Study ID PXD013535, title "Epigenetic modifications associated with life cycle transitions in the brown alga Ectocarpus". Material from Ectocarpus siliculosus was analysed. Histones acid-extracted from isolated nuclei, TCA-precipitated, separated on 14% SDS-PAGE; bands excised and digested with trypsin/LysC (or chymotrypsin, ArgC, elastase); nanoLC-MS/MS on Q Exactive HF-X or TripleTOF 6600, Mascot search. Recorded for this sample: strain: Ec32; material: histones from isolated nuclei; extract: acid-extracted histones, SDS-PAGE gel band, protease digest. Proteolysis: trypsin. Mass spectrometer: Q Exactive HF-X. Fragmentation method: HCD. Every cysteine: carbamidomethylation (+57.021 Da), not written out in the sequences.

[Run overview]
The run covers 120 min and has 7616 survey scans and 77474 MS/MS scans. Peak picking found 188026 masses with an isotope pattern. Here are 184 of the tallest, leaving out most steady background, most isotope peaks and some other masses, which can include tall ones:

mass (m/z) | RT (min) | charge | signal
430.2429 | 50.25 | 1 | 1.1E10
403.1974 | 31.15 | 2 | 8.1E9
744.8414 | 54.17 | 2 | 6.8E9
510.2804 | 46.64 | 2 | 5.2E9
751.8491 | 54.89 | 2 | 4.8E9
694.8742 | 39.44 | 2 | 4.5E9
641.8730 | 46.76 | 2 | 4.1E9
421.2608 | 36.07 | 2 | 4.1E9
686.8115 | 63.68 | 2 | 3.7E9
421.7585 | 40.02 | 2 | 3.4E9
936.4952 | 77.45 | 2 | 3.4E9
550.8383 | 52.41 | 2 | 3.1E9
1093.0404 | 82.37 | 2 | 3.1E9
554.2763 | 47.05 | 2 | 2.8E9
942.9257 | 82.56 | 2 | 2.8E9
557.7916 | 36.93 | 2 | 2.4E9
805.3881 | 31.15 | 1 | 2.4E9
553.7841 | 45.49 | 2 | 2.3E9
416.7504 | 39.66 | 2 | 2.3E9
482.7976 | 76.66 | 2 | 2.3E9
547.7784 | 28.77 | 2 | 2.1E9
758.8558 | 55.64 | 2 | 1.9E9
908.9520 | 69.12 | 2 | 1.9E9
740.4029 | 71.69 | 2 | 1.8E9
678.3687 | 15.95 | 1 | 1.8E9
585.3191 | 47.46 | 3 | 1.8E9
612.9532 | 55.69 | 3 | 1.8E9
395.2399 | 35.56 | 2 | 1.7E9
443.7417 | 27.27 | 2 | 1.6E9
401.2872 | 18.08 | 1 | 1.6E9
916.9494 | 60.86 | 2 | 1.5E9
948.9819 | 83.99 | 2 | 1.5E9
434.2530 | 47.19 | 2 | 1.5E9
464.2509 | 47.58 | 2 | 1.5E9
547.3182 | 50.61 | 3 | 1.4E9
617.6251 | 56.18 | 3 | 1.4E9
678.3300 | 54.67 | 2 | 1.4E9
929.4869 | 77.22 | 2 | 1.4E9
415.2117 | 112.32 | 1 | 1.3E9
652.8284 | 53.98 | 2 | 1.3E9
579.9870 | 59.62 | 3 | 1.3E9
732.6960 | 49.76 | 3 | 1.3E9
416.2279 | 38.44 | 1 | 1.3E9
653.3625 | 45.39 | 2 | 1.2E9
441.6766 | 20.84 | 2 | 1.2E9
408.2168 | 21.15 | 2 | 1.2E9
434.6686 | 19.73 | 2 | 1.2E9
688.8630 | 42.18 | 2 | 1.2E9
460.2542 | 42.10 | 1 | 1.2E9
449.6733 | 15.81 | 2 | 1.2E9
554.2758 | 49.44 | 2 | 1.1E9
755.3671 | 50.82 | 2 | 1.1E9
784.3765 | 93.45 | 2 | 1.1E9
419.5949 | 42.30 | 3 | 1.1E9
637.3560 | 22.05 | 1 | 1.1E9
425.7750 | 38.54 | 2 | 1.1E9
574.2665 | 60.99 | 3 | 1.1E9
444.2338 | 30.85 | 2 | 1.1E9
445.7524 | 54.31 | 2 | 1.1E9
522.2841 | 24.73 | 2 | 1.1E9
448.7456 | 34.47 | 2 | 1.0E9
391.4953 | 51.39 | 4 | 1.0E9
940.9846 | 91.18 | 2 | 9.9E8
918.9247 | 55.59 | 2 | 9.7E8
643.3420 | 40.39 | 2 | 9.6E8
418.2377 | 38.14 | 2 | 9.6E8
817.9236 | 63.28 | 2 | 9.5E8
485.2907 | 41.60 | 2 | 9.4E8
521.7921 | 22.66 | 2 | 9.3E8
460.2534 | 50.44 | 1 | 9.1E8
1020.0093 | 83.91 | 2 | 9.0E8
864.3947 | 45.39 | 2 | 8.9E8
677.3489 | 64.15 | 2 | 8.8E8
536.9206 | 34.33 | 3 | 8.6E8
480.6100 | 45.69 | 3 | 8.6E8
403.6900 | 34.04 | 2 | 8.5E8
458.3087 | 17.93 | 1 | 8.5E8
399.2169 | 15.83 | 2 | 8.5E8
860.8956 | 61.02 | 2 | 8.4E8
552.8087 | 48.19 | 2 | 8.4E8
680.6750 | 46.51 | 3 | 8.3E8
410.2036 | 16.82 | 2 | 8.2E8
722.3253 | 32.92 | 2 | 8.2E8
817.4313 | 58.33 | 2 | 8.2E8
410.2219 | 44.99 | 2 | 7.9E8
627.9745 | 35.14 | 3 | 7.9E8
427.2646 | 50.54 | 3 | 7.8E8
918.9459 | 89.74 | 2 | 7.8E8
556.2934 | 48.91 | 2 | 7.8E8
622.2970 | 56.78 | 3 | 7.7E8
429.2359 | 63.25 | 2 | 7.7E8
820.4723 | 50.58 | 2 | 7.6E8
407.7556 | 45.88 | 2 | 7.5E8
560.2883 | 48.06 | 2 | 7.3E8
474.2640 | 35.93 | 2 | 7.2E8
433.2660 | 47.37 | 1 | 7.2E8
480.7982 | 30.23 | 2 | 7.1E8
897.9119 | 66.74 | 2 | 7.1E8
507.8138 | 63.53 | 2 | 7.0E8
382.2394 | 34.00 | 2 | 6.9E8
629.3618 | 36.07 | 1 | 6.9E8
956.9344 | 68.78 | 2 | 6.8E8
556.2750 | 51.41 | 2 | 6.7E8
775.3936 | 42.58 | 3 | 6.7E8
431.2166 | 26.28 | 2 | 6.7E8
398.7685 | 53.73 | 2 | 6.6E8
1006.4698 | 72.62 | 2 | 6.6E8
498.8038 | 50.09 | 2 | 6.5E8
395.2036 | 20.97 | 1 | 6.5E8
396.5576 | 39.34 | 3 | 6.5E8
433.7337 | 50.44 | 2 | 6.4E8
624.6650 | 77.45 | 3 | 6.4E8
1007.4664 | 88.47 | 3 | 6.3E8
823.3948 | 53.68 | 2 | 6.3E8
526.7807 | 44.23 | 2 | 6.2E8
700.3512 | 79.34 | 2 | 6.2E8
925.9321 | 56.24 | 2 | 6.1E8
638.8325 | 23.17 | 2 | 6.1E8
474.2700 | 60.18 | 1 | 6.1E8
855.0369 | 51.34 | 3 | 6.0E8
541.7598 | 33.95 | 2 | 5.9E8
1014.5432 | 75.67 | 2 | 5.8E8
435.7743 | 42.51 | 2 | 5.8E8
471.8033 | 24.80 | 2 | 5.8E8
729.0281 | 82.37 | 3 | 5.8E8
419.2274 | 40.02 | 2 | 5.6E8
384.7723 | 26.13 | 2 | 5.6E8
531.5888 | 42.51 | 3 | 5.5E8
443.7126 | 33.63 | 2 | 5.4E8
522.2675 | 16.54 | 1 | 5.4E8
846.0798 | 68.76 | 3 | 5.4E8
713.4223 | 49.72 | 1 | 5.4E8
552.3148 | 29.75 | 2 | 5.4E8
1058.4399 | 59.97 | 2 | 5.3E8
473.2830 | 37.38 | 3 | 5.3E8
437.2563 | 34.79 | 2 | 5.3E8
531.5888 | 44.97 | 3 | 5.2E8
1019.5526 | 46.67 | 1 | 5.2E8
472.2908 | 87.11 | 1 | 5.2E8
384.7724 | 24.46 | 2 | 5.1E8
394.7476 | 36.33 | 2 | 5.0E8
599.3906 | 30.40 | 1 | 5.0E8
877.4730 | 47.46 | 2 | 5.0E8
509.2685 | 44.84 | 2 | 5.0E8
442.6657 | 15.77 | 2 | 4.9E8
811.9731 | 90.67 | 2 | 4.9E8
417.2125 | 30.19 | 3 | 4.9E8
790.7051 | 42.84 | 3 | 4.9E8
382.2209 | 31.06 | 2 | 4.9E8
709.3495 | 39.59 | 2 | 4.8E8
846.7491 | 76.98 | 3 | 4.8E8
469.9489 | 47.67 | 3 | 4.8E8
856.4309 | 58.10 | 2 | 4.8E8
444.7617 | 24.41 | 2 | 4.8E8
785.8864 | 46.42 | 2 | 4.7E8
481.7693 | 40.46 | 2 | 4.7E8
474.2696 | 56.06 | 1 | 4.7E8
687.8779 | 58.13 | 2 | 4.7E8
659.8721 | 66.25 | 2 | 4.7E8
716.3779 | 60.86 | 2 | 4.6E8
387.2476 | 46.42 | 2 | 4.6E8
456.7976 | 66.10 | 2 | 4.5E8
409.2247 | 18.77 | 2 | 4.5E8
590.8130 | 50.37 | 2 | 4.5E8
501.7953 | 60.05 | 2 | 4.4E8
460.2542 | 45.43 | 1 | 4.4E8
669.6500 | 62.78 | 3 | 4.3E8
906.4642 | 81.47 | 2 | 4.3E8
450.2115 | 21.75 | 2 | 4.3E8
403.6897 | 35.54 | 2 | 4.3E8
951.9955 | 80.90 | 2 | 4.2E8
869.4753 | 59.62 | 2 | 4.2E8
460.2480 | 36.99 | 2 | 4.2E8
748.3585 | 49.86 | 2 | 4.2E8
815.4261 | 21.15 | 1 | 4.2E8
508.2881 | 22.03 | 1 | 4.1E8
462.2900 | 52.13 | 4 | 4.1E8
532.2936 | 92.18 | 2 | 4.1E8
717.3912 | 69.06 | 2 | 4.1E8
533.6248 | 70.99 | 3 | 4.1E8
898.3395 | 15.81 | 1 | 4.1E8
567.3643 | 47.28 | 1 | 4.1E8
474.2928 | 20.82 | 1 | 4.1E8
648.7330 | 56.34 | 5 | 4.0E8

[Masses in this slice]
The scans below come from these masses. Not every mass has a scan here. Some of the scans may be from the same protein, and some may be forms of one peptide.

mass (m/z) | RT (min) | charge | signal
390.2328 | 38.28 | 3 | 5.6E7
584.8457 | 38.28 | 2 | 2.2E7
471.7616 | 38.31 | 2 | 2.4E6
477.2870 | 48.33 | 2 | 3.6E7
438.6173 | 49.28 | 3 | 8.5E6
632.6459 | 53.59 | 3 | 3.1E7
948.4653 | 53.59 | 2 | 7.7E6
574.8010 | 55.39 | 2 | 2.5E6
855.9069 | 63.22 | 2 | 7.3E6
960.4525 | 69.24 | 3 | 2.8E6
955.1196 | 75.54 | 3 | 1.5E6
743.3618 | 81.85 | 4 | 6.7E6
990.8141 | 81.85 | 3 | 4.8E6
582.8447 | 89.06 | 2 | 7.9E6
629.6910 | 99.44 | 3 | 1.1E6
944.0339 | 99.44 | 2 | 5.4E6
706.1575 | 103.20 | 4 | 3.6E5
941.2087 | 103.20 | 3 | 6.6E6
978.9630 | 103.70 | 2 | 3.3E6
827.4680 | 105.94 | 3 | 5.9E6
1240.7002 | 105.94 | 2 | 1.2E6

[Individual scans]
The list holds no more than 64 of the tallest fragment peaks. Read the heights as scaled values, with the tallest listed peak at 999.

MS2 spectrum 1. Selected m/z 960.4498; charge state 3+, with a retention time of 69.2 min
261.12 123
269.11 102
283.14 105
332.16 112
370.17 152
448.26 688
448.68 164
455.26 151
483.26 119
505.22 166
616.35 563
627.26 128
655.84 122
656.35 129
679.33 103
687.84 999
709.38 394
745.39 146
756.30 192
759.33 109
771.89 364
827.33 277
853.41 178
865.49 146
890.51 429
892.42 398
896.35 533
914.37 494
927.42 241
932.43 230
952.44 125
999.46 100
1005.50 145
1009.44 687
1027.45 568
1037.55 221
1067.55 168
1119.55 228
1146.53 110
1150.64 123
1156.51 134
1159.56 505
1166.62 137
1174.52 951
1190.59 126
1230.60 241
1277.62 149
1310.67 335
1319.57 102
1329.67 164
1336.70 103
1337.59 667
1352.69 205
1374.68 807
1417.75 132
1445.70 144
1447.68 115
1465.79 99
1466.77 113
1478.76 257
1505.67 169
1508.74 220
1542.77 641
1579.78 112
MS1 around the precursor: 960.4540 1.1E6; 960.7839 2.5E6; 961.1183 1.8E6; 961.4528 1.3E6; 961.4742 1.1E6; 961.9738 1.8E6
Peak annotations:
448.26 y4
616.35 y6 +PA
745.39 y7 +E
892.42 y8 +M[Oxidation]
1005.50 y9 +I
1119.55 y10 +N
1190.59 y11 +A
1277.62 y12 +S
1374.68 y13 +P
687.84 y13^2
1445.70 y14 +A
1542.77 y15 +P
771.89 y15^2
853.41 y16^2 +Y
269.11 b2 +MH
627.26 b5 +TEQ
756.30 b6 +E
827.33 b7 +A
914.37 b8 +S
1027.45 b9 +I
1174.52 b10 +F
1337.59 b11 +Y
1505.67 b13 +PA
1310.67 y13-64
655.84 y13-64^2
679.33 y13-17^2
1478.76 y15-64
896.35 b8-18
448.68 b8-18^2
1009.44 b9-18
505.22 b9-18^2
1156.51 b10-18
1319.57 b11-18
999.46 a9
1146.53 a10
261.12 int(YP)
332.16 int(YPA)
370.17 int(PSAN)
483.26 int(PSANI)
656.35 y13-64^2 M+1
Hits:
1) MHTEQEASIFYPAPSANIM[Oxidation]EPAPGFK (prob. 99%)
From: thioredoxin-dependent peroxiredoxin (PRX2, D7G6K3)

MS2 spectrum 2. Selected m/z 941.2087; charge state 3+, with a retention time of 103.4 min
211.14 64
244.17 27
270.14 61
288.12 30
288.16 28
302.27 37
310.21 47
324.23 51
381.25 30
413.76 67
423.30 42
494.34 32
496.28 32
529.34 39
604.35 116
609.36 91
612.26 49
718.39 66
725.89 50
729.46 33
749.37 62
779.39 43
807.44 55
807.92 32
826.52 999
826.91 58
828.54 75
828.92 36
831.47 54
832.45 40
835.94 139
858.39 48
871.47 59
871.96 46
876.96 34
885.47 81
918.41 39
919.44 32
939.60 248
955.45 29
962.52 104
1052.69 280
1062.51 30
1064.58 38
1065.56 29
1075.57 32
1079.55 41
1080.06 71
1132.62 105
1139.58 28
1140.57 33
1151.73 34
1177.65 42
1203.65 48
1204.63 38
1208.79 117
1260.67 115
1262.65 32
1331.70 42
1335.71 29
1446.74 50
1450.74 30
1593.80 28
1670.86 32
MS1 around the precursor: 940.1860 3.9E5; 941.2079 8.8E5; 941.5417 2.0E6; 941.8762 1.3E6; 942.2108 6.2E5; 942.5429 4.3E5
Peak annotations:
529.34 y5
729.46 y7 +SL
826.52 y8 +P
413.76 y8^2
939.60 y9 +I
1052.69 y10 +L
211.14 b2 +IP
324.23 b3 +L
423.30 b4 +V
494.34 b5 +A
609.36 b6 +D
725.89 b14^2
1670.86 b16 +YG
835.94 b16^2
885.47 b17^2 +V
876.96 b17-17^2
310.21 int(PLV)
381.25 int(PLVA)
496.28 int(PLVAD)
Hits:
1) IPLVADPTKEISADYGVLIPSLGIALR (prob. 99%)
From: thioredoxin-dependent peroxiredoxin (PRX2, D7G6K3)

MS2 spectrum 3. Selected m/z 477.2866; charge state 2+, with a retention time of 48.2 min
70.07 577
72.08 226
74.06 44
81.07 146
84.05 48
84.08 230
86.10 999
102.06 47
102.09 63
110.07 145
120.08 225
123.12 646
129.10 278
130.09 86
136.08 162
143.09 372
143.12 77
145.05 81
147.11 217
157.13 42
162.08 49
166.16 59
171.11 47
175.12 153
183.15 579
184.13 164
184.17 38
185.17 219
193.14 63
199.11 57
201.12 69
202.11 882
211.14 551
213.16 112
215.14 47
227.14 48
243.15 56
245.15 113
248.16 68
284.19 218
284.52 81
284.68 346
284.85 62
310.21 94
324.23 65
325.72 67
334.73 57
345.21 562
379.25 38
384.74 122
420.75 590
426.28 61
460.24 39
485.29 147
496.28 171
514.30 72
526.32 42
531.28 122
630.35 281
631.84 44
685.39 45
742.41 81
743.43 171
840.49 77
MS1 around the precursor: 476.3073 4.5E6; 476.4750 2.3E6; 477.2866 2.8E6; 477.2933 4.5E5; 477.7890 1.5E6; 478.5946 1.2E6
Peak annotations:
147.11 y1 +K
248.16 y2 +T
345.21 y3 +P
460.24 y4 +D
531.28 y5 +A
630.35 y6 +V
743.43 y7 +L
840.49 y8 +P
420.75 y8^2
211.14 b2 +IP
324.23 b3 +L
129.10 y1-18
130.09 y1-17
183.15 a2
143.12 int(VA-28)
171.11 int(VA)
185.17 int(LV-28)
199.11 int(PT)
213.16 int(LV)
310.21 int(PLV)
496.28 int(PLVAD)
70.07 immonium P
72.08 immonium V
74.06 immonium T
84.08 immonium K-17
86.10 immonium L/I
Hits:
1) IPLVADPTK (prob. 99%)
From: thioredoxin-dependent peroxiredoxin (PRX2, D7G6K3)

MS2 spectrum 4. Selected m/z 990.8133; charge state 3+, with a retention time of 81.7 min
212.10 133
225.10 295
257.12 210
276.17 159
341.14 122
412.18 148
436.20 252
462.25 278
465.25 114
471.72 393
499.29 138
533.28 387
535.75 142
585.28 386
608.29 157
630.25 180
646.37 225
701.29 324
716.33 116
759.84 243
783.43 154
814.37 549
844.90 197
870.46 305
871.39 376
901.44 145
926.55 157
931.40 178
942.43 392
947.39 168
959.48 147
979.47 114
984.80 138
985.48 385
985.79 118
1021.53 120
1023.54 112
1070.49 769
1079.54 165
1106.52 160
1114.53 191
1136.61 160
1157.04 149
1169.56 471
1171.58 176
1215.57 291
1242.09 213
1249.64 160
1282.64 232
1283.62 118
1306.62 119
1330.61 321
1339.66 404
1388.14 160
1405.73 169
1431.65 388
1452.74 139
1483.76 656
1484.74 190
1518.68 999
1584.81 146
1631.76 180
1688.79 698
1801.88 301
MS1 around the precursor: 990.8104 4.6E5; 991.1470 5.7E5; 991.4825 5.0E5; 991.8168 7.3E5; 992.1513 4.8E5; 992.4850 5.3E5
Peak annotations:
276.17 y2 +TR
462.25 y3 +W
533.28 y4 +A
646.37 y5 +L
783.43 y6 +H
870.46 y7 +S
985.48 y8 +D
1114.53 y9 +E
1215.57 y10 +T
608.29 y10^2
1330.61 y11 +D
1431.65 y12 +T
716.33 y12^2
1518.68 y13 +S
759.84 y13^2
1631.76 y14 +I
1688.79 y15 +G
844.90 y15^2
1801.88 y16 +L
901.44 y16^2
225.10 b2 +HS
630.25 b5 +EFE
701.29 b6 +A
814.37 b7 +L
871.39 b8 +G
436.20 b8^2
942.43 b9 +A
471.72 b9^2
1070.49 b10 +Q
535.75 b10^2
1169.56 b11 +V
585.28 b11^2
1282.64 b12 +L
1339.66 b13 +G
1452.74 b14 +I
984.80 prec-18^3
257.12 int(GAQ)
Hits:
1) HSEFEALGAQVLGISTDTEDSHLAWTR (prob. 99%)
From: thioredoxin-dependent peroxiredoxin (PRX2, D7G6K3)

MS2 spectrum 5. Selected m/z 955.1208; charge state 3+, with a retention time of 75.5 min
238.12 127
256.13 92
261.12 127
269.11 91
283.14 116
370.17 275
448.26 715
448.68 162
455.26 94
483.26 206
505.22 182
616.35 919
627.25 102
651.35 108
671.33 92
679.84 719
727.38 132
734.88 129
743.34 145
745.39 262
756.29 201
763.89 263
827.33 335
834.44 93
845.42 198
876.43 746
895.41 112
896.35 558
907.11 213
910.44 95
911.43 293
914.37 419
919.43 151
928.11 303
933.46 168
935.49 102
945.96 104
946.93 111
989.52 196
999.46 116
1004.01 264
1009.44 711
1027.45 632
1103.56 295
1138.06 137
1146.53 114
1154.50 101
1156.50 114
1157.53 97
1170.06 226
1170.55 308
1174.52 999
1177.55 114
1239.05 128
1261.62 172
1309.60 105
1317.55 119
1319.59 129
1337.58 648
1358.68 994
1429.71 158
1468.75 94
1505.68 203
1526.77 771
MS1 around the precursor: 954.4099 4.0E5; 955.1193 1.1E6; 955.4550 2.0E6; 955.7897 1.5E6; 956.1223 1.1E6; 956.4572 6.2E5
Compared with scan 1, this peptide measures about 15.99 Da lighter. Shared peaks include scan 1's b8, b9, b10, b11, b13, y4, y6 and y7. Shifted by that mass: that scan's y8 to 876.43, y9 to 989.52, y10 to 1103.56, y12 to 1261.62, y13 to 1358.68.
Peak annotations:
448.26 y4
616.35 y6 +PA
745.39 y7 +E
876.43 y8 +M
989.52 y9 +I
1103.56 y10 +N
1261.62 y12 +SA
1358.68 y13 +P
679.84 y13^2
1429.71 y14 +A
1526.77 y15 +P
763.89 y15^2
845.42 y16^2 +Y
269.11 b2 +MH
627.25 b5 +TEQ
756.29 b6 +E
827.33 b7 +A
914.37 b8 +S
1027.45 b9 +I
1174.52 b10 +F
1337.58 b11 +Y
1505.68 b13 +PA
727.38 y7-18
671.33 y13-17^2
910.44 y17-17^2
896.35 b8-18
448.68 b8-18^2
1009.44 b9-18
505.22 b9-18^2
1156.50 b10-18
1319.59 b11-18
999.46 a9
1146.53 a10
1309.60 a11
238.12 int(APS-18)
256.13 int(APS)
261.12 int(YP)
370.17 int(PSAN)
483.26 int(PSANI)
Hits:
1) MHTEQEASIFYPAPSANIMEPAPGFK (prob. 99%)
From: thioredoxin-dependent peroxiredoxin (PRX2, D7G6K3)

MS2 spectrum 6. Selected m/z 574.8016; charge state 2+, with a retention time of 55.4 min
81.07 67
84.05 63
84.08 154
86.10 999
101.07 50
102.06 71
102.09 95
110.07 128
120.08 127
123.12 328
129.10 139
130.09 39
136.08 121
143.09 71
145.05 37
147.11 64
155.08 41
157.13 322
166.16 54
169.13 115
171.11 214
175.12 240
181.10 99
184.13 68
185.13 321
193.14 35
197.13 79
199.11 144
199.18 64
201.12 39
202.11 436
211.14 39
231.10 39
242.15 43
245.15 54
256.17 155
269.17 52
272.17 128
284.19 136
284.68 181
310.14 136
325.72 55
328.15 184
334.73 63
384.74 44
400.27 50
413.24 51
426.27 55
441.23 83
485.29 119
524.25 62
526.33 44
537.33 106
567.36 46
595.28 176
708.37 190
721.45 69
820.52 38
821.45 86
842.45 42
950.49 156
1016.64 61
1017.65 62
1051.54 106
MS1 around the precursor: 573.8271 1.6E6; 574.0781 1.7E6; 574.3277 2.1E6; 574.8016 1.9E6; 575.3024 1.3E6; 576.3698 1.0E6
Peak annotations:
175.12 y1 +R
524.25 y4 +FSD
595.28 y5 +A
708.37 y6 +I
821.45 y7 +I
950.49 y8 +E
1051.54 y9 +T
199.11 b2 +PT
328.15 b3 +E
441.23 b4 +I
181.10 b2-18
310.14 b3-18
171.11 a2
413.24 a4
84.05 immonium E-18
86.10 immonium L/I
102.06 immonium E
120.08 immonium F
Hits:
1) PTEIIAFSDR (prob. 99%)
From: thioredoxin-dependent peroxiredoxin (PRX2, D7G6K3)

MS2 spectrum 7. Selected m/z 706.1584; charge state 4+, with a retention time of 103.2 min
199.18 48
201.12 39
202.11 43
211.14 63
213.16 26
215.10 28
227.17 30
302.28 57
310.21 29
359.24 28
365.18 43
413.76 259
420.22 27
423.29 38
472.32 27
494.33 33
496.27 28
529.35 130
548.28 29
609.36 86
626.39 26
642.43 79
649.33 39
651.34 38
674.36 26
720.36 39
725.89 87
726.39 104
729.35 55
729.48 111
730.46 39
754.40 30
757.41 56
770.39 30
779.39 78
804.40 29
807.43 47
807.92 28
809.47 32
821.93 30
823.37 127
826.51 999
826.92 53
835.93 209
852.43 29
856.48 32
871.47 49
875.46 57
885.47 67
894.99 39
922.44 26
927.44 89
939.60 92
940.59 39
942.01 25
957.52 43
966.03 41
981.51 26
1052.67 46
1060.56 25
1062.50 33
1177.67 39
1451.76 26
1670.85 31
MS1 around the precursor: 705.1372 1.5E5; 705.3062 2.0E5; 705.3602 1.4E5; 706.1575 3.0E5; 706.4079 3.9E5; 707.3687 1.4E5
The same neutral mass as scan 2, at another charge and at about the same time. The peaks in common include scan 2's b16, b16^2, b17^2, y5, y8, y8^2, y9 and y10.
Peak annotations:
359.24 y3 +ALR
472.32 y4 +I
529.35 y5 +G
642.43 y6 +L
826.51 y8 +PS
413.76 y8^2
939.60 y9 +I
1052.67 y10 +L
211.14 b2 +IP
423.29 b4 +LV
494.33 b5 +A
609.36 b6 +D
1177.67 b11
725.89 b14^2 +SAD
807.43 b15^2 +Y
1670.85 b16 +G
835.93 b16^2
885.47 b17^2 +V
942.01 b18^2 +L
826.92 b16-18^2
199.18 int(LI-28)
201.12 int(IS)
213.16 int(LV)
227.17 int(LI)
310.21 int(PLV)
496.27 int(PLVAD)
726.39 b14^2 M+1
Hits:
1) IPLVADPTKEISADYGVLIPSLGIALR (prob. 99%)
From: thioredoxin-dependent peroxiredoxin (PRX2, D7G6K3)

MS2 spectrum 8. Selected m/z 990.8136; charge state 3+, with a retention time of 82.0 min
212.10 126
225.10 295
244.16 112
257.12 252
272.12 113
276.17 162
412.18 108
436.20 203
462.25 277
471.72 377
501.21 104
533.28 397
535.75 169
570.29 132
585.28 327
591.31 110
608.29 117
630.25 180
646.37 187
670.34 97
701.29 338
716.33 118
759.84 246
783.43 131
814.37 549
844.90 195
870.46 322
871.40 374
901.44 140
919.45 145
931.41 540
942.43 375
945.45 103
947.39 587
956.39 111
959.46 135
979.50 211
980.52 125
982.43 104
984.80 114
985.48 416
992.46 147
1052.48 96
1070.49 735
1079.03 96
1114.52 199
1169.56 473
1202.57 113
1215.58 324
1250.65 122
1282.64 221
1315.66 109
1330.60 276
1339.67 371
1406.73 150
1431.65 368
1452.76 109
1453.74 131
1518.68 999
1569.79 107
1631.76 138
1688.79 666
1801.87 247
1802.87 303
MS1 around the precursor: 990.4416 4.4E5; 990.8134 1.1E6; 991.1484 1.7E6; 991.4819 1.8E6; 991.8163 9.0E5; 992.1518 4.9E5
Same precursor as scan 4 and at about the same time. Recurring here: that scan's y12^2, y13, y13^2, y14, y15, y15^2, y16 and y16^2.
Peak annotations:
276.17 y2 +TR
462.25 y3 +W
533.28 y4 +A
646.37 y5 +L
783.43 y6 +H
870.46 y7 +S
985.48 y8 +D
1114.52 y9 +E
1215.58 y10 +T
608.29 y10^2
1330.60 y11 +D
1431.65 y12 +T
716.33 y12^2
1518.68 y13 +S
759.84 y13^2
1631.76 y14 +I
1688.79 y15 +G
844.90 y15^2
1801.87 y16 +L
901.44 y16^2
1079.03 y20^2
225.10 b2 +HS
501.21 b4 +EF
630.25 b5 +E
701.29 b6 +A
814.37 b7 +L
871.40 b8 +G
436.20 b8^2
942.43 b9 +A
471.72 b9^2
1070.49 b10 +Q
535.75 b10^2
1169.56 b11 +V
585.28 b11^2
1282.64 b12 +L
1339.67 b13 +G
670.34 b13^2
1452.76 b14 +I
1052.48 b10-18
984.80 prec-18^3
257.12 int(GAQ)
1802.87 y16 M+1
Hits:
1) HSEFEALGAQVLGISTDTEDSHLAWTR (prob. 99%)
From: thioredoxin-dependent peroxiredoxin (PRX2, D7G6K3)

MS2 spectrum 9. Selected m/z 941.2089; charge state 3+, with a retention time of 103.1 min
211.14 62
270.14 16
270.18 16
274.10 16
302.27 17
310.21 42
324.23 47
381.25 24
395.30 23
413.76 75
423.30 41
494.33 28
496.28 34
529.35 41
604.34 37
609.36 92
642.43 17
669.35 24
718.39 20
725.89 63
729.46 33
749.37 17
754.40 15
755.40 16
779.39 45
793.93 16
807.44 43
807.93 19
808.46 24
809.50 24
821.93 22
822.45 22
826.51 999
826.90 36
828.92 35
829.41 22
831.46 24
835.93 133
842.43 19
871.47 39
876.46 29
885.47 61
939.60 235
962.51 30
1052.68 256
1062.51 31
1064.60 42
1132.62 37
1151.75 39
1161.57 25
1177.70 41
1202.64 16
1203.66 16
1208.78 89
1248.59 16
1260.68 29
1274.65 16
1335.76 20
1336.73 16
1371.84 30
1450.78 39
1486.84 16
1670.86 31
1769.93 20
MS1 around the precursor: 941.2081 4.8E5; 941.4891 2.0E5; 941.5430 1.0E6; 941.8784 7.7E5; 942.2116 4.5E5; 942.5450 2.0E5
Same neutral mass as scan 7, in a different charge state and at about the same time. The peaks in common include scan 7's b16^2, b17^2, y5, y6, y8, y8^2, y9 and y10.
Peak annotations:
529.35 y5
642.43 y6 +L
729.46 y7 +S
826.51 y8 +P
413.76 y8^2
939.60 y9 +I
1052.68 y10 +L
1151.75 y11 +V
1208.78 y12 +G
1371.84 y13 +Y
211.14 b2 +IP
324.23 b3 +L
423.30 b4 +V
494.33 b5 +A
609.36 b6 +D
1064.60 b10
1335.76 b13 +ISA
1450.78 b14 +D
725.89 b14^2
1670.86 b16 +YG
835.93 b16^2
1769.93 b17 +V
885.47 b17^2
876.46 b17-18^2
395.30 a4
270.18 int(GVL)
274.10 int(SAD)
310.21 int(PLV)
496.28 int(PLVAD)
Hits:
1) IPLVADPTKEISADYGVLIPSLGIALR (prob. 99%)
From: thioredoxin-dependent peroxiredoxin (PRX2, D7G6K3)

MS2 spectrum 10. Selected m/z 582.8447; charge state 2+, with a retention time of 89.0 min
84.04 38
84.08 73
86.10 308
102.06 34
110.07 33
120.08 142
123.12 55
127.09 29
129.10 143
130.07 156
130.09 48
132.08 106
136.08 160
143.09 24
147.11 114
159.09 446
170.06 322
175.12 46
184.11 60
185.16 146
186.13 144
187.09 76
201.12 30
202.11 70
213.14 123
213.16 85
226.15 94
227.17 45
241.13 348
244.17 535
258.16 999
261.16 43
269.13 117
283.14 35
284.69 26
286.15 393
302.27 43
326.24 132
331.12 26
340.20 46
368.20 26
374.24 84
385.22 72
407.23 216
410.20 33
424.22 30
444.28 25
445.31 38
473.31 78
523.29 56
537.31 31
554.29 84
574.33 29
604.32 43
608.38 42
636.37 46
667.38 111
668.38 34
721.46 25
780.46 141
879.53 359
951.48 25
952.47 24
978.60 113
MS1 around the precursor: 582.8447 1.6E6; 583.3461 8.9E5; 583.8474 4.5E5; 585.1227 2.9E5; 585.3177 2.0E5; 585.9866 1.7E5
Peak annotations:
147.11 y1 +K
244.17 y2 +P
407.23 y3 +Y
554.29 y4 +F
667.38 y5 +L
780.46 y6 +L
879.53 y7 +V
978.60 y8 +V
286.15 b2 +WV
385.22 b3 +V
129.10 y1-18
130.09 y1-17
226.15 y2-18
258.16 a2
574.33 prec-17^2
185.16 int(VL-28)
213.16 int(VL)
227.17 int(LL)
261.16 int(LF)
326.24 int(VLL)
374.24 int(LLF)
424.22 int(LFY)
473.31 int(VLLF)
537.31 int(LLFY)
84.08 immonium K-17
86.10 immonium L/I
120.08 immonium F
136.08 immonium Y
159.09 immonium W
Hits:
1) WVVLLFYPK (prob. 99%)
From: thioredoxin-dependent peroxiredoxin (PRX2, D7G6K3)

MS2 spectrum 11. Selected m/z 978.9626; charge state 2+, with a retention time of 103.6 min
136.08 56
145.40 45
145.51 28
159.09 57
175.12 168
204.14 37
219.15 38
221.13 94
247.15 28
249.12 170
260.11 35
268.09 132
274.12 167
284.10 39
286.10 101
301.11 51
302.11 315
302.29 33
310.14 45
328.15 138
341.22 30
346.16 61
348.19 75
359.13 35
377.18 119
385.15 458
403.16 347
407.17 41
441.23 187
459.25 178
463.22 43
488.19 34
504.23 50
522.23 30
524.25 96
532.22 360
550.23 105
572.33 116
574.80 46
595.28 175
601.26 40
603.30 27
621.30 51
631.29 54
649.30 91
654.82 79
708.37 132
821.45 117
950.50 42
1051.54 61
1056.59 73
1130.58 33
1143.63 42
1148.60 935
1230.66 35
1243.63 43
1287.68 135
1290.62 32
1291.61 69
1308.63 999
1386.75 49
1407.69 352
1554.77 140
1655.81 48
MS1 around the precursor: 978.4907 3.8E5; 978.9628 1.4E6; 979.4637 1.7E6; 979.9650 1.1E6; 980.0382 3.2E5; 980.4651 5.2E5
Against scan 6, this peptide measures about 808.32 Da heavier. The peaks in common include scan 6's y1, y4, y5, y6, y7, y8 and y9.
Peak annotations:
175.12 y1 +R
377.18 y3 +SD
524.25 y4 +F
595.28 y5 +A
708.37 y6 +I
821.45 y7 +I
950.50 y8 +E
1051.54 y9 +T
1148.60 y10 +P
574.80 y10^2
1308.63 y11 +C
654.82 y11^2
1407.69 y12 +V
1554.77 y13 +F
1655.81 y14 +T
302.11 b2 +DW
403.16 b3 +T
550.23 b4 +F
649.30 b5 +V
1130.58 y10-18
1290.62 y11-18
1291.61 y11-17
284.10 b2-18
385.15 b3-18
532.22 b4-18
631.29 b5-18
274.12 a2
621.30 a5
219.15 int(FV-28)
221.13 int(TF-28)
247.15 int(FV)
249.12 int(TF)
260.11 int(VC)
310.14 int(PTE-18)
328.15 int(PTE)
348.19 int(TFV)
407.17 int(FVC)
441.23 int(PTEI)
504.23 int(FVCP)
159.09 immonium W
Hits:
1) DWTFVCPTEIIAFSDR (prob. 99%)
From: thioredoxin-dependent peroxiredoxin (PRX2, D7G6K3)

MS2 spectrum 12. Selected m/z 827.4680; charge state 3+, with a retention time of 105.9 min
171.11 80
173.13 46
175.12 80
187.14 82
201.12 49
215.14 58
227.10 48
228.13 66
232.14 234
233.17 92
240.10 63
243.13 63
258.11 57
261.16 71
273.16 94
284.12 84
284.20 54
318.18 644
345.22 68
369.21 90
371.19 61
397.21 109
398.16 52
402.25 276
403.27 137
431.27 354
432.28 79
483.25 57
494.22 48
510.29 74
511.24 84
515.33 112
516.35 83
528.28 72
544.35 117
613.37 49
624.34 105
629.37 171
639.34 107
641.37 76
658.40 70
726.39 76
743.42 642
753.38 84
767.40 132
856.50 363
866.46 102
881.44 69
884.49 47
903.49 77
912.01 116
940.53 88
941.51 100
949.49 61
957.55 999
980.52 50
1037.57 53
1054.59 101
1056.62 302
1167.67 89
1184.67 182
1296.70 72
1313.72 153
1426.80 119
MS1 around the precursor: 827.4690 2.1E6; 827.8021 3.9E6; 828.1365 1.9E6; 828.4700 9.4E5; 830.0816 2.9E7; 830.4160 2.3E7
Peak annotations:
175.12 y1 +R
232.14 y2 +G
345.22 y3 +I
402.25 y4 +G
515.33 y5 +L
629.37 y6 +N
743.42 y7 +N
856.50 y8 +I
957.55 y9 +T
1056.62 y10 +V
1184.67 y11 +Q
1313.72 y12 +E
1426.80 y13 +L
912.01 y17^2
171.11 b2 +GL
318.18 b3 +F
431.27 b4 +I
544.35 b5 +I
658.40 b6 +N
884.49 b8 +PE
941.51 b9 +G
1054.59 b10 +I
1167.67 b11 +L
726.39 y7-17
940.53 y9-17
903.49 y17-17^2
641.37 b6-17
1037.57 b10-17
403.27 a4
516.35 a5
173.13 int(VT-28)
187.14 int(TI-28)
201.12 int(VT)
215.14 int(TI)
227.10 int(PE)
228.13 int(IN)
233.17 int(LF-28)
240.10 int(EQ-18)
243.13 int(LE)
258.11 int(EQ)
261.16 int(LF)
284.12 int(PEG)
284.20 int(GIL)
371.19 int(LEQ)
397.21 int(PEGI)
510.29 int(PEGIL)
639.34 int(PEGILE)
Hits:
1) GLFIINPEGILEQVTINNLGIGR (prob. 99%)
From: thioredoxin-dependent peroxiredoxin (PRX2, D7G6K3)

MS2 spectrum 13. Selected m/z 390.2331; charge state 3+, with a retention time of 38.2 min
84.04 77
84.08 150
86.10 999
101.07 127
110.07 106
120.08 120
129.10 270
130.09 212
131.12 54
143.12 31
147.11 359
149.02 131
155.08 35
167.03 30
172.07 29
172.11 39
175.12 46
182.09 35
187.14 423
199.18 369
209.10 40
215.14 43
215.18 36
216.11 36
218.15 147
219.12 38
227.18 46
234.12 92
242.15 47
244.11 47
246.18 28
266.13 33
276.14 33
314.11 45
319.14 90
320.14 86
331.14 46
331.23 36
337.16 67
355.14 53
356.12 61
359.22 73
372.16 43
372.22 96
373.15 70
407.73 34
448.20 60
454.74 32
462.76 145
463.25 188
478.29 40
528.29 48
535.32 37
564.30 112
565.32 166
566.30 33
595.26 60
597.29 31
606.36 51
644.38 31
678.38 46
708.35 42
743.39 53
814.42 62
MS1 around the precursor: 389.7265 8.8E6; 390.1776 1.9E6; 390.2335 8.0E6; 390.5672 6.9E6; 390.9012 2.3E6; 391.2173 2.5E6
Peak annotations:
147.11 y1 +K
218.15 y2 +A
331.23 y3 +L
606.36 y5 +QF
372.22 y6^2 +H
407.73 y7^2 +A
227.18 b2 +LI
129.10 y1-18
130.09 y1-17
463.25 y8-17^2
199.18 a2
209.10 int(AH)
242.15 int(IQ)
266.13 int(HQ)
276.14 int(QF)
337.16 int(QAH)
84.04 immonium Q-17
84.08 immonium K-17
86.10 immonium L/I
101.07 immonium Q
110.07 immonium H
120.08 immonium F
Hits:
1) LIQAHQFLAK (prob. 99%)
From: thioredoxin-dependent peroxiredoxin (PRX2, D7G6K3)

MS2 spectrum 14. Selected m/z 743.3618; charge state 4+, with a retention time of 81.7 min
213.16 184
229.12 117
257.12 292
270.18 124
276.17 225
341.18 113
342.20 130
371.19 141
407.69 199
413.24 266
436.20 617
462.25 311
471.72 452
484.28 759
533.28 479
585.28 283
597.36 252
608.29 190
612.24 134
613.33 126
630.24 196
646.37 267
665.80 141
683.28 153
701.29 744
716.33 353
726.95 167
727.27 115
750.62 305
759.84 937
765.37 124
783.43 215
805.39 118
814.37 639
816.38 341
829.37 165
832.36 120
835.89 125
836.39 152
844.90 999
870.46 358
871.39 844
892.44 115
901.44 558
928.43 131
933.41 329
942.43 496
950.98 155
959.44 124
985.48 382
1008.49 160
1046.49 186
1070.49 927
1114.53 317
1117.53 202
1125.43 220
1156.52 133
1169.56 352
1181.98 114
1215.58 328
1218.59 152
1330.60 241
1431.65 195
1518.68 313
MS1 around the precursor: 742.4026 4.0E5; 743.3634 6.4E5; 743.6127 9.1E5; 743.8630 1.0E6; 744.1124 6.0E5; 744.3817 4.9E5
The same neutral mass as scan 4, in a different charge state and at about the same time. The peaks in common include scan 4's y10^2, y11, y12, y12^2, y13, y13^2, y15^2 and y16^2.
Peak annotations:
276.17 y2 +TR
462.25 y3 +W
533.28 y4 +A
646.37 y5 +L
783.43 y6 +H
870.46 y7 +S
985.48 y8 +D
1114.53 y9 +E
1215.58 y10 +T
608.29 y10^2
1330.60 y11 +D
665.80 y11^2
1431.65 y12 +T
716.33 y12^2
1518.68 y13 +S
759.84 y13^2
816.38 y14^2 +I
844.90 y15^2 +G
901.44 y16^2 +L
630.24 b5
701.29 b6 +A
814.37 b7 +L
407.69 b7^2
871.39 b8 +G
436.20 b8^2
942.43 b9 +A
471.72 b9^2
1070.49 b10 +Q
1169.56 b11 +V
585.28 b11^2
835.89 y15-18^2
836.39 y15-17^2
892.44 y16-18^2
612.24 b5-18
683.28 b6-18
213.16 int(VL)
257.12 int(GAQ)
270.18 int(VLG)
Hits:
1) HSEFEALGAQVLGISTDTEDSHLAWTR (prob. 99%)
From: thioredoxin-dependent peroxiredoxin (PRX2, D7G6K3)

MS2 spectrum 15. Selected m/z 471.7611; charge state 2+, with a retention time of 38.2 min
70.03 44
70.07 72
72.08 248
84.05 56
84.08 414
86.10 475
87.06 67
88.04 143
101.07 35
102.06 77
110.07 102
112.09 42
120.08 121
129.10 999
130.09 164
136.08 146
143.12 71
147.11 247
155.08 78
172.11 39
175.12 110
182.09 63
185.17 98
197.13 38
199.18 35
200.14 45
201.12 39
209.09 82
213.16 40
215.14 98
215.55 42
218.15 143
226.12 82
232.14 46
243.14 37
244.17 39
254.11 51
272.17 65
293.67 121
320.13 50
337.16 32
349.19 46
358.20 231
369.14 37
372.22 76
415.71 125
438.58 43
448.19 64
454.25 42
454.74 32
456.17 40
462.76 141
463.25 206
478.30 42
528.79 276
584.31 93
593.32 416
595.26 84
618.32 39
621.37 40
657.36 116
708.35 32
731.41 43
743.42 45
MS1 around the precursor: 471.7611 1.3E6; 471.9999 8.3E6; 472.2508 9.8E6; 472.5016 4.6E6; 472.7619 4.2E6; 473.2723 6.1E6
Compared with scan 13, this peptide measures about 226.17 Da lighter. The two peak together, so the shorter may have broken off the longer in the ion source. The peaks in common include that scan's y1, y2 and y6^2.
Peak annotations:
147.11 y1 +K
218.15 y2 +A
478.30 y4 +FL
743.42 y6 +HQ
372.22 y6^2
337.16 b3 +QAH
129.10 y1-18
130.09 y1-17
200.14 y2-18
201.12 y2-17
182.09 b2-18
320.13 b3-17
448.19 b4-17
595.26 b5-17
708.35 b6-17
101.07 a1
172.11 a2
462.76 prec-18^2
463.25 prec-17^2
84.05 immonium Q-17
84.08 immonium K-17
86.10 immonium L/I
110.07 immonium H
120.08 immonium F
Hits:
1) QAHQFLAK (prob. 99%)
From: thioredoxin-dependent peroxiredoxin (PRX2, D7G6K3)

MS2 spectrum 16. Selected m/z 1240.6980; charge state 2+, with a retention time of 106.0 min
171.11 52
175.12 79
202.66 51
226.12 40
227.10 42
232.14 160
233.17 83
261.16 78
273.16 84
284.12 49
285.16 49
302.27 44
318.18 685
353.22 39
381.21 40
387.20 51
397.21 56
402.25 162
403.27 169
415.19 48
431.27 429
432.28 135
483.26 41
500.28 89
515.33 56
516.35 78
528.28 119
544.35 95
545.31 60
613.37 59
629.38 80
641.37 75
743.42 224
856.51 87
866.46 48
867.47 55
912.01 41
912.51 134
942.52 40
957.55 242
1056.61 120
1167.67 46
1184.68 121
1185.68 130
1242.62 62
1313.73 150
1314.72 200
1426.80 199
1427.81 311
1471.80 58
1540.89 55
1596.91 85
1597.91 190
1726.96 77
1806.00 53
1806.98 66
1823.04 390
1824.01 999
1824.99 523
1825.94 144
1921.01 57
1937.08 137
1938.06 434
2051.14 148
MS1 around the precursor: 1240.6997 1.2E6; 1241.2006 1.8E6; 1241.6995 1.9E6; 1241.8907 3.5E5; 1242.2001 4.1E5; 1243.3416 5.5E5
The same neutral mass as scan 12, at another charge and at about the same time. Recurring here: that scan's y7, y8, y9, y10, y11, y12, y13 and y17^2.
Peak annotations:
175.12 y1 +R
232.14 y2 +G
402.25 y4 +GI
515.33 y5 +L
629.38 y6 +N
743.42 y7 +N
856.51 y8 +I
957.55 y9 +T
1056.61 y10 +V
1184.68 y11 +Q
1313.73 y12 +E
1426.80 y13 +L
1596.91 y15 +GI
912.01 y17^2 +PE
171.11 b2 +GL
318.18 b3 +F
431.27 b4 +I
544.35 b5 +I
1167.67 b11
1806.00 y17-17
641.37 b6-17
867.47 b8-17
403.27 a4
516.35 a5
227.10 int(PE)
233.17 int(LF-28)
261.16 int(LF)
284.12 int(PEG)
285.16 int(NLG)
397.21 int(PEGI)
1185.68 y11 M+1
1314.72 y12 M+1
1427.81 y13 M+1
Hits:
1) GLFIINPEGILEQVTINNLGIGR (prob. 99%)
From: thioredoxin-dependent peroxiredoxin (PRX2, D7G6K3)

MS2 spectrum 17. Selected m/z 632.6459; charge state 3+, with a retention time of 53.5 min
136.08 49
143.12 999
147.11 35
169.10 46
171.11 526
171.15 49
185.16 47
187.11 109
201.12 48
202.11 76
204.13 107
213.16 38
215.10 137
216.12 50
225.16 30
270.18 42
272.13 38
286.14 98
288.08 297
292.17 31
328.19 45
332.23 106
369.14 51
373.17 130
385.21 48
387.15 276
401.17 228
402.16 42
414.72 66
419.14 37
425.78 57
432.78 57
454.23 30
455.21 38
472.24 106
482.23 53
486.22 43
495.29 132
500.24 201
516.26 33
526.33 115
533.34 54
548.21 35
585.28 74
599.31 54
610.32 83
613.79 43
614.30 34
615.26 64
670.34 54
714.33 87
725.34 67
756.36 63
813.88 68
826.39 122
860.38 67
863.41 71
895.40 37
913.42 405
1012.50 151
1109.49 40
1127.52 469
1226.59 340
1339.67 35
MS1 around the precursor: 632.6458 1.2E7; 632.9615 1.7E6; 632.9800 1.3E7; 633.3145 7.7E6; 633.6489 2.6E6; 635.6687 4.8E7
Peak annotations:
147.11 y1 +K
204.13 y2 +G
332.23 y3 +K
495.29 y4 +Y
610.32 y5 +D
725.34 y6 +D
826.39 y7 +T
913.42 y8 +S
1012.50 y9 +V
1127.52 y10 +D
1226.59 y11 +V
613.79 y11^2
1339.67 y12 +I
756.36 y14^2 +GD
813.88 y15^2 +D
863.41 y16^2 +V
171.11 b2 +AV
270.18 b3 +V
385.21 b4 +D
670.34 b7 +GDI
187.11 y2-17
143.12 a2
185.16 int(IV-28)
213.16 int(IV)
215.10 int(VD)
272.13 int(VDG)
286.14 int(GDI)
288.08 int(DGD)
292.17 int(YK)
328.19 int(DIV)
387.15 int(VDGD)
401.17 int(DGDI)
419.14 int(STDD)
136.08 immonium Y
Hits:
1) AVVDGDIVDVSTDDYKGK (prob. 98%)
From: thioredoxin-dependent peroxiredoxin (PRX2, D7G6K3)

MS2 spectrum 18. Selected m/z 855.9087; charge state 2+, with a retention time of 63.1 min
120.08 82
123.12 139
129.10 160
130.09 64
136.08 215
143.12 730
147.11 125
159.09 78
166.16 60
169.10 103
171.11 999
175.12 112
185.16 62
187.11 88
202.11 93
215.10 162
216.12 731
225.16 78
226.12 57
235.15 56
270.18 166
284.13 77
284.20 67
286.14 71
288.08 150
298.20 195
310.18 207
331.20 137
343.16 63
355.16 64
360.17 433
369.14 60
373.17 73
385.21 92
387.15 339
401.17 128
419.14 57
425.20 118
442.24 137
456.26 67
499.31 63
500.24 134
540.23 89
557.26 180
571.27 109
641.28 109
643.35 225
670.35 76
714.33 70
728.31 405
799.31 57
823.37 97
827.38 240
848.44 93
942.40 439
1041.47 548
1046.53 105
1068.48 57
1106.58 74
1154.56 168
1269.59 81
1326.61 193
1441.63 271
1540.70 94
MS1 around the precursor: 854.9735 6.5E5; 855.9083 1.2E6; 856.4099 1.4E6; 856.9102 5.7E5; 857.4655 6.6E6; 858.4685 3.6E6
Relative to scan 17, this peptide measures about 185.11 Da lighter. The peaks in common include scan 17's b2, b3, b4, b7 and y1. Moved by the same mass: scan 17's y4 to 310.18 (y2 here), y5 to 425.20 (y3 here), y6 to 540.23 (y4 here), y7 to 641.28 (y5 here), y8 to 728.31 (y6 here).
Peak annotations:
147.11 y1 +K
310.18 y2 +Y
425.20 y3 +D
540.23 y4 +D
641.28 y5 +T
728.31 y6 +S
827.38 y7 +V
942.40 y8 +D
1041.47 y9 +V
1154.56 y10 +I
1269.59 y11 +D
1326.61 y12 +G
1441.63 y13 +D
1540.70 y14 +V
171.11 b2 +AV
270.18 b3 +V
385.21 b4 +D
557.26 b6 +GD
670.35 b7 +I
129.10 y1-18
130.09 y1-17
143.12 a2
169.10 int(VS-18)
187.11 int(VS)
215.10 int(VD)
286.14 int(GDI)
288.08 int(DGD)
387.15 int(VDGD)
401.17 int(DGDI)
419.14 int(STDD)
136.08 immonium Y
Hits:
1) AVVDGDIVDVSTDDYK (prob. 99%)
From: thioredoxin-dependent peroxiredoxin (PRX2, D7G6K3)

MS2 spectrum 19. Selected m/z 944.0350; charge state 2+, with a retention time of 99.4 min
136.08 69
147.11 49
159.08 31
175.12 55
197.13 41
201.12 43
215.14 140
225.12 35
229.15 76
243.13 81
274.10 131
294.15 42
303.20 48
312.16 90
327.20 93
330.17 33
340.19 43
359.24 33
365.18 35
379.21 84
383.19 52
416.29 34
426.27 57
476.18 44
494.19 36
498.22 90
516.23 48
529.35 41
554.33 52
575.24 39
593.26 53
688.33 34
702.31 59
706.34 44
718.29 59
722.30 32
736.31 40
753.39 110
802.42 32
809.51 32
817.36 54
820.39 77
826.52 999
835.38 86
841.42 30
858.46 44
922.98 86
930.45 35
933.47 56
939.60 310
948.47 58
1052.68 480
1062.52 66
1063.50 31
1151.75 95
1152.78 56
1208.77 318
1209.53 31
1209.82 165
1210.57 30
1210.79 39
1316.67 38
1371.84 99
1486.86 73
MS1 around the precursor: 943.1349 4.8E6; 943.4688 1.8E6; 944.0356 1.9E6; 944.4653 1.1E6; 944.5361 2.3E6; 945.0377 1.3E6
Against scan 2, this peptide measures about 934.55 Da lighter. Recurring here: scan 2's y5, y8, y9 and y10.
Peak annotations:
175.12 y1 +R
359.24 y3 +AL
529.35 y5 +GI
826.52 y8 +PSL
939.60 y9 +I
1052.68 y10 +L
1151.75 y11 +V
1208.77 y12 +G
1371.84 y13 +Y
1486.86 y14 +D
243.13 b2 +EI
330.17 b3 +S
516.23 b5 +AD
835.38 b8 +YGV
948.47 b9 +L
225.12 b2-18
312.16 b3-18
383.19 b4-18
498.22 b5-18
930.45 b9-18
215.14 a2
159.08 int(SA)
201.12 int(IS)
274.10 int(SAD)
136.08 immonium Y
Hits:
1) EISADYGVLIPSLGIALR (prob. 99%)
From: thioredoxin-dependent peroxiredoxin (PRX2, D7G6K3)

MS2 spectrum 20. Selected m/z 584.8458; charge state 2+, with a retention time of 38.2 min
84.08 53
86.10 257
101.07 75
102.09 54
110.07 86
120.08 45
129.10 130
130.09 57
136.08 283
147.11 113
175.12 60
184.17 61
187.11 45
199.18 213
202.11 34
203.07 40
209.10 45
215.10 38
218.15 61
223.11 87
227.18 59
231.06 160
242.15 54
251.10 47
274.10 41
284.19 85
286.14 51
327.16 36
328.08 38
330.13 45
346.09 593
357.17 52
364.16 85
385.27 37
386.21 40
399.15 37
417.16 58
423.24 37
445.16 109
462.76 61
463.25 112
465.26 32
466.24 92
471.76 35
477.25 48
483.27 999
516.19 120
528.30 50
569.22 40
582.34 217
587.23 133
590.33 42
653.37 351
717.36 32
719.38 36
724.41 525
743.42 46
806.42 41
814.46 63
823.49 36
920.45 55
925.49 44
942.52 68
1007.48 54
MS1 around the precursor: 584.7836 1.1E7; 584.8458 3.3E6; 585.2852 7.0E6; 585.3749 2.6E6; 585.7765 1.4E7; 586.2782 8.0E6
Same neutral mass as scan 13, at another charge and at about the same time. The peaks in common include that scan's b2, y1 and y2.
Peak annotations:
147.11 y1 +K
218.15 y2 +A
743.42 y6
814.46 y7 +A
942.52 y8 +Q
471.76 y8^2
528.30 y9^2 +I
227.18 b2 +LI
129.10 y1-18
130.09 y1-17
925.49 y8-17
463.25 y8-17^2
199.18 a2
84.08 immonium K-17
86.10 immonium L/I
101.07 immonium Q
110.07 immonium H
120.08 immonium F
Hits:
1) LIQAHQFLAK (prob. 99%)
From: thioredoxin-dependent peroxiredoxin (PRX2, D7G6K3)
Probably mixed in: DDDVAAVPPGGR (2+, m/z 584.78): y1 175.12, b2 231.06, b3 346.09, y4 386.21, b4 445.16, y5 483.27, b5 516.19, y6 582.34, b6 587.23, y7 653.37, y8 724.41

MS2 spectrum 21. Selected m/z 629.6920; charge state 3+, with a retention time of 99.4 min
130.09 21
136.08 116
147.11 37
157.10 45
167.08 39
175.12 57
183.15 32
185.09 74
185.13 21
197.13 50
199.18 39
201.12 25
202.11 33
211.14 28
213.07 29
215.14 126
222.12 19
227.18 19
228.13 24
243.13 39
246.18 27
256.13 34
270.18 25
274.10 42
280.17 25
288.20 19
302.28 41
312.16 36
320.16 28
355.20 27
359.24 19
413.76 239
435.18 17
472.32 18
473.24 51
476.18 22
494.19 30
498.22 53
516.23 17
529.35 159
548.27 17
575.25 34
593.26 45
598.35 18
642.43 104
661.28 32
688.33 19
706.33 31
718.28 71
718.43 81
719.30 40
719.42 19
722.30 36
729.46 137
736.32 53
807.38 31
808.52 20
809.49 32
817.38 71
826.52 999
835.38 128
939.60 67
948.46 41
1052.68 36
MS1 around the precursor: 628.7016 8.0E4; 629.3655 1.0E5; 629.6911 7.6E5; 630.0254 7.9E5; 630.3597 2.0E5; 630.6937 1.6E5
The same neutral mass as scan 19, at another charge and at about the same time. The peaks in common include scan 19's b8, b9, y1, y3, y5, y8, y9 and y10.
Peak annotations:
175.12 y1 +R
288.20 y2 +L
359.24 y3 +A
472.32 y4 +I
529.35 y5 +G
642.43 y6 +L
729.46 y7 +S
826.52 y8 +P
413.76 y8^2
939.60 y9 +I
1052.68 y10 +L
243.13 b2 +EI
516.23 b5 +SAD
736.32 b7 +YG
835.38 b8 +V
948.46 b9 +L
809.49 y8-17
312.16 b3-18
498.22 b5-18
661.28 b6-18
817.38 b8-18
215.14 a2
157.10 int(GV)
167.08 int(PS-18)
183.15 int(IP-28)
185.09 int(PS)
185.13 int(IA)
199.18 int(LI-28)
201.12 int(IS)
211.14 int(IP)
227.18 int(LI)
270.18 int(GVL)
274.10 int(SAD)
320.16 int(YGV)
355.20 int(PSLG)
435.18 int(DYGV)
136.08 immonium Y
Hits:
1) EISADYGVLIPSLGIALR (prob. 99%)
From: thioredoxin-dependent peroxiredoxin (PRX2, D7G6K3)

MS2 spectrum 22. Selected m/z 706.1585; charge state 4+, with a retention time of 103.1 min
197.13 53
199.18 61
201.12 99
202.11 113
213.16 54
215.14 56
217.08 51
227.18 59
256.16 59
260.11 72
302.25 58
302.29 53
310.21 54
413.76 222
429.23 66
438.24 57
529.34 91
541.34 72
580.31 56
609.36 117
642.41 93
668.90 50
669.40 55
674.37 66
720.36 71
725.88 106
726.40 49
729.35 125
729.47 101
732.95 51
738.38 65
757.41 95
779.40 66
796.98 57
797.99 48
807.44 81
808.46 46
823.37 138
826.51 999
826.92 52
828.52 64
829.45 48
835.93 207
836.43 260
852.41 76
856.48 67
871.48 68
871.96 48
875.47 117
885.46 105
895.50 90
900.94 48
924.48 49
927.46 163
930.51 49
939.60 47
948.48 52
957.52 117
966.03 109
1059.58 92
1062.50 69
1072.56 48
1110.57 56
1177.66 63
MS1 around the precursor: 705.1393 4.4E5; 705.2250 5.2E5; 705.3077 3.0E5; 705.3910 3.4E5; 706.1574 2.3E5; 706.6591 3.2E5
Same neutral mass as scan 9, in a different charge state and at about the same time. Shared peaks include that scan's b14^2, b16^2, b17^2, y5, y7, y8, y8^2 and y9.
Peak annotations:
529.34 y5
729.47 y7 +SL
826.51 y8 +P
413.76 y8^2
939.60 y9 +I
609.36 b6
725.88 b14^2
807.44 b15^2 +Y
835.93 b16^2 +G
885.46 b17^2 +V
826.92 b16-18^2
310.21 int(PLV)
836.43 b16^2 M+1
Hits:
1) IPLVADPTKEISADYGVLIPSLGIALR (prob. 90%)
From: thioredoxin-dependent peroxiredoxin (PRX2, D7G6K3)

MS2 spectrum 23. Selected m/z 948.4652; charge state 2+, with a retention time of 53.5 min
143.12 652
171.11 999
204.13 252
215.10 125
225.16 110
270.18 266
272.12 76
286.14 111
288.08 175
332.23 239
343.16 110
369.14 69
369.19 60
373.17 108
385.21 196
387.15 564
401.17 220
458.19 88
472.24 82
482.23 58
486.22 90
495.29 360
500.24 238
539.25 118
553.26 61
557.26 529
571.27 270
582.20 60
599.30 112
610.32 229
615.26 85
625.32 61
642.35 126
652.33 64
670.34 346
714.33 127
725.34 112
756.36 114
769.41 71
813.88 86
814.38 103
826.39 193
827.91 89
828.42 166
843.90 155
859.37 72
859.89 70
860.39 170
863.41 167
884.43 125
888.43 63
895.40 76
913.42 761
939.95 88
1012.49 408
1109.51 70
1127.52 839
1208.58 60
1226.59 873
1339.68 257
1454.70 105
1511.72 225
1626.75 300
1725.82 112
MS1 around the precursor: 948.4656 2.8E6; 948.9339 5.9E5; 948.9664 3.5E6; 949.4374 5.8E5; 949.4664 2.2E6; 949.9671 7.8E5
Same neutral mass as scan 17, at another charge and at about the same time. Shared peaks include that scan's y8, y9, y10, y11, y12, y14^2, y15^2 and y16^2.
Peak annotations:
204.13 y2 +GK
332.23 y3 +K
495.29 y4 +Y
610.32 y5 +D
725.34 y6 +D
826.39 y7 +T
913.42 y8 +S
1012.49 y9 +V
1127.52 y10 +D
1226.59 y11 +V
1339.68 y12 +I
1454.70 y13 +D
1511.72 y14 +G
756.36 y14^2
1626.75 y15 +D
813.88 y15^2
1725.82 y16 +V
863.41 y16^2
171.11 b2 +AV
270.18 b3 +V
385.21 b4 +D
557.26 b6 +GD
670.34 b7 +I
769.41 b8 +V
884.43 b9 +D
1109.51 y10-18
1208.58 y11-18
539.25 b6-18
652.33 b7-18
143.12 a2
642.35 a7
939.95 prec-17^2
215.10 int(VD)
272.12 int(VDG)
286.14 int(GDI)
288.08 int(DGD)
387.15 int(VDGD)
401.17 int(DGDI)
814.38 y15^2 M+1
Hits:
1) AVVDGDIVDVSTDDYKGK (prob. 99%)
From: thioredoxin-dependent peroxiredoxin (PRX2, D7G6K3)

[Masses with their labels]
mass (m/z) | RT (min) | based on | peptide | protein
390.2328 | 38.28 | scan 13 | LIQAHQFLAK | PRX2
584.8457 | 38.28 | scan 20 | LIQAHQFLAK | PRX2
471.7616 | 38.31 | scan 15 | QAHQFLAK | PRX2
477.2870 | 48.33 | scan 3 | IPLVADPTK | PRX2
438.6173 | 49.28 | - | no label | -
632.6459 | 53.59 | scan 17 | AVVDGDIVDVSTDDYKGK | PRX2
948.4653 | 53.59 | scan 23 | AVVDGDIVDVSTDDYKGK | PRX2
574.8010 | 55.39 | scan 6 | PTEIIAFSDR | PRX2
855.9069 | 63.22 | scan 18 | AVVDGDIVDVSTDDYK | PRX2
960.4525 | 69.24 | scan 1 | MHTEQEASIFYPAPSANIM[Oxidation]EPAPGFK | PRX2
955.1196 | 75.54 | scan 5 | MHTEQEASIFYPAPSANIMEPAPGFK | PRX2
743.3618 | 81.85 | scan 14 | HSEFEALGAQVLGISTDTEDSHLAWTR | PRX2
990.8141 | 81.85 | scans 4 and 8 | HSEFEALGAQVLGISTDTEDSHLAWTR | PRX2
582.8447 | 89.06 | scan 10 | WVVLLFYPK | PRX2
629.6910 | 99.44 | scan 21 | EISADYGVLIPSLGIALR | PRX2
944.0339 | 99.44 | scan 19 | EISADYGVLIPSLGIALR | PRX2
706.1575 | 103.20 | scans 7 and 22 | IPLVADPTKEISADYGVLIPSLGIALR | PRX2
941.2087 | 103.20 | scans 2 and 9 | IPLVADPTKEISADYGVLIPSLGIALR | PRX2
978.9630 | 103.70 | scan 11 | DWTFVCPTEIIAFSDR | PRX2
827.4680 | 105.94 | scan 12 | GLFIINPEGILEQVTINNLGIGR | PRX2
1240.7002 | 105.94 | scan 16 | GLFIINPEGILEQVTINNLGIGR | PRX2

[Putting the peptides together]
- Scans 1, 2, 3, 4, 5, 6, 7, 8, 9, 10, 11, 12, 13, 14, 15, 16, 17, 18, 19, 20, 21, 22 and 23: 13 peptides of thioredoxin-dependent peroxiredoxin (PRX2, D7G6K3). These scans cover residues 59-84, 87-156, 169-218 and 226-235 of its 386 residues.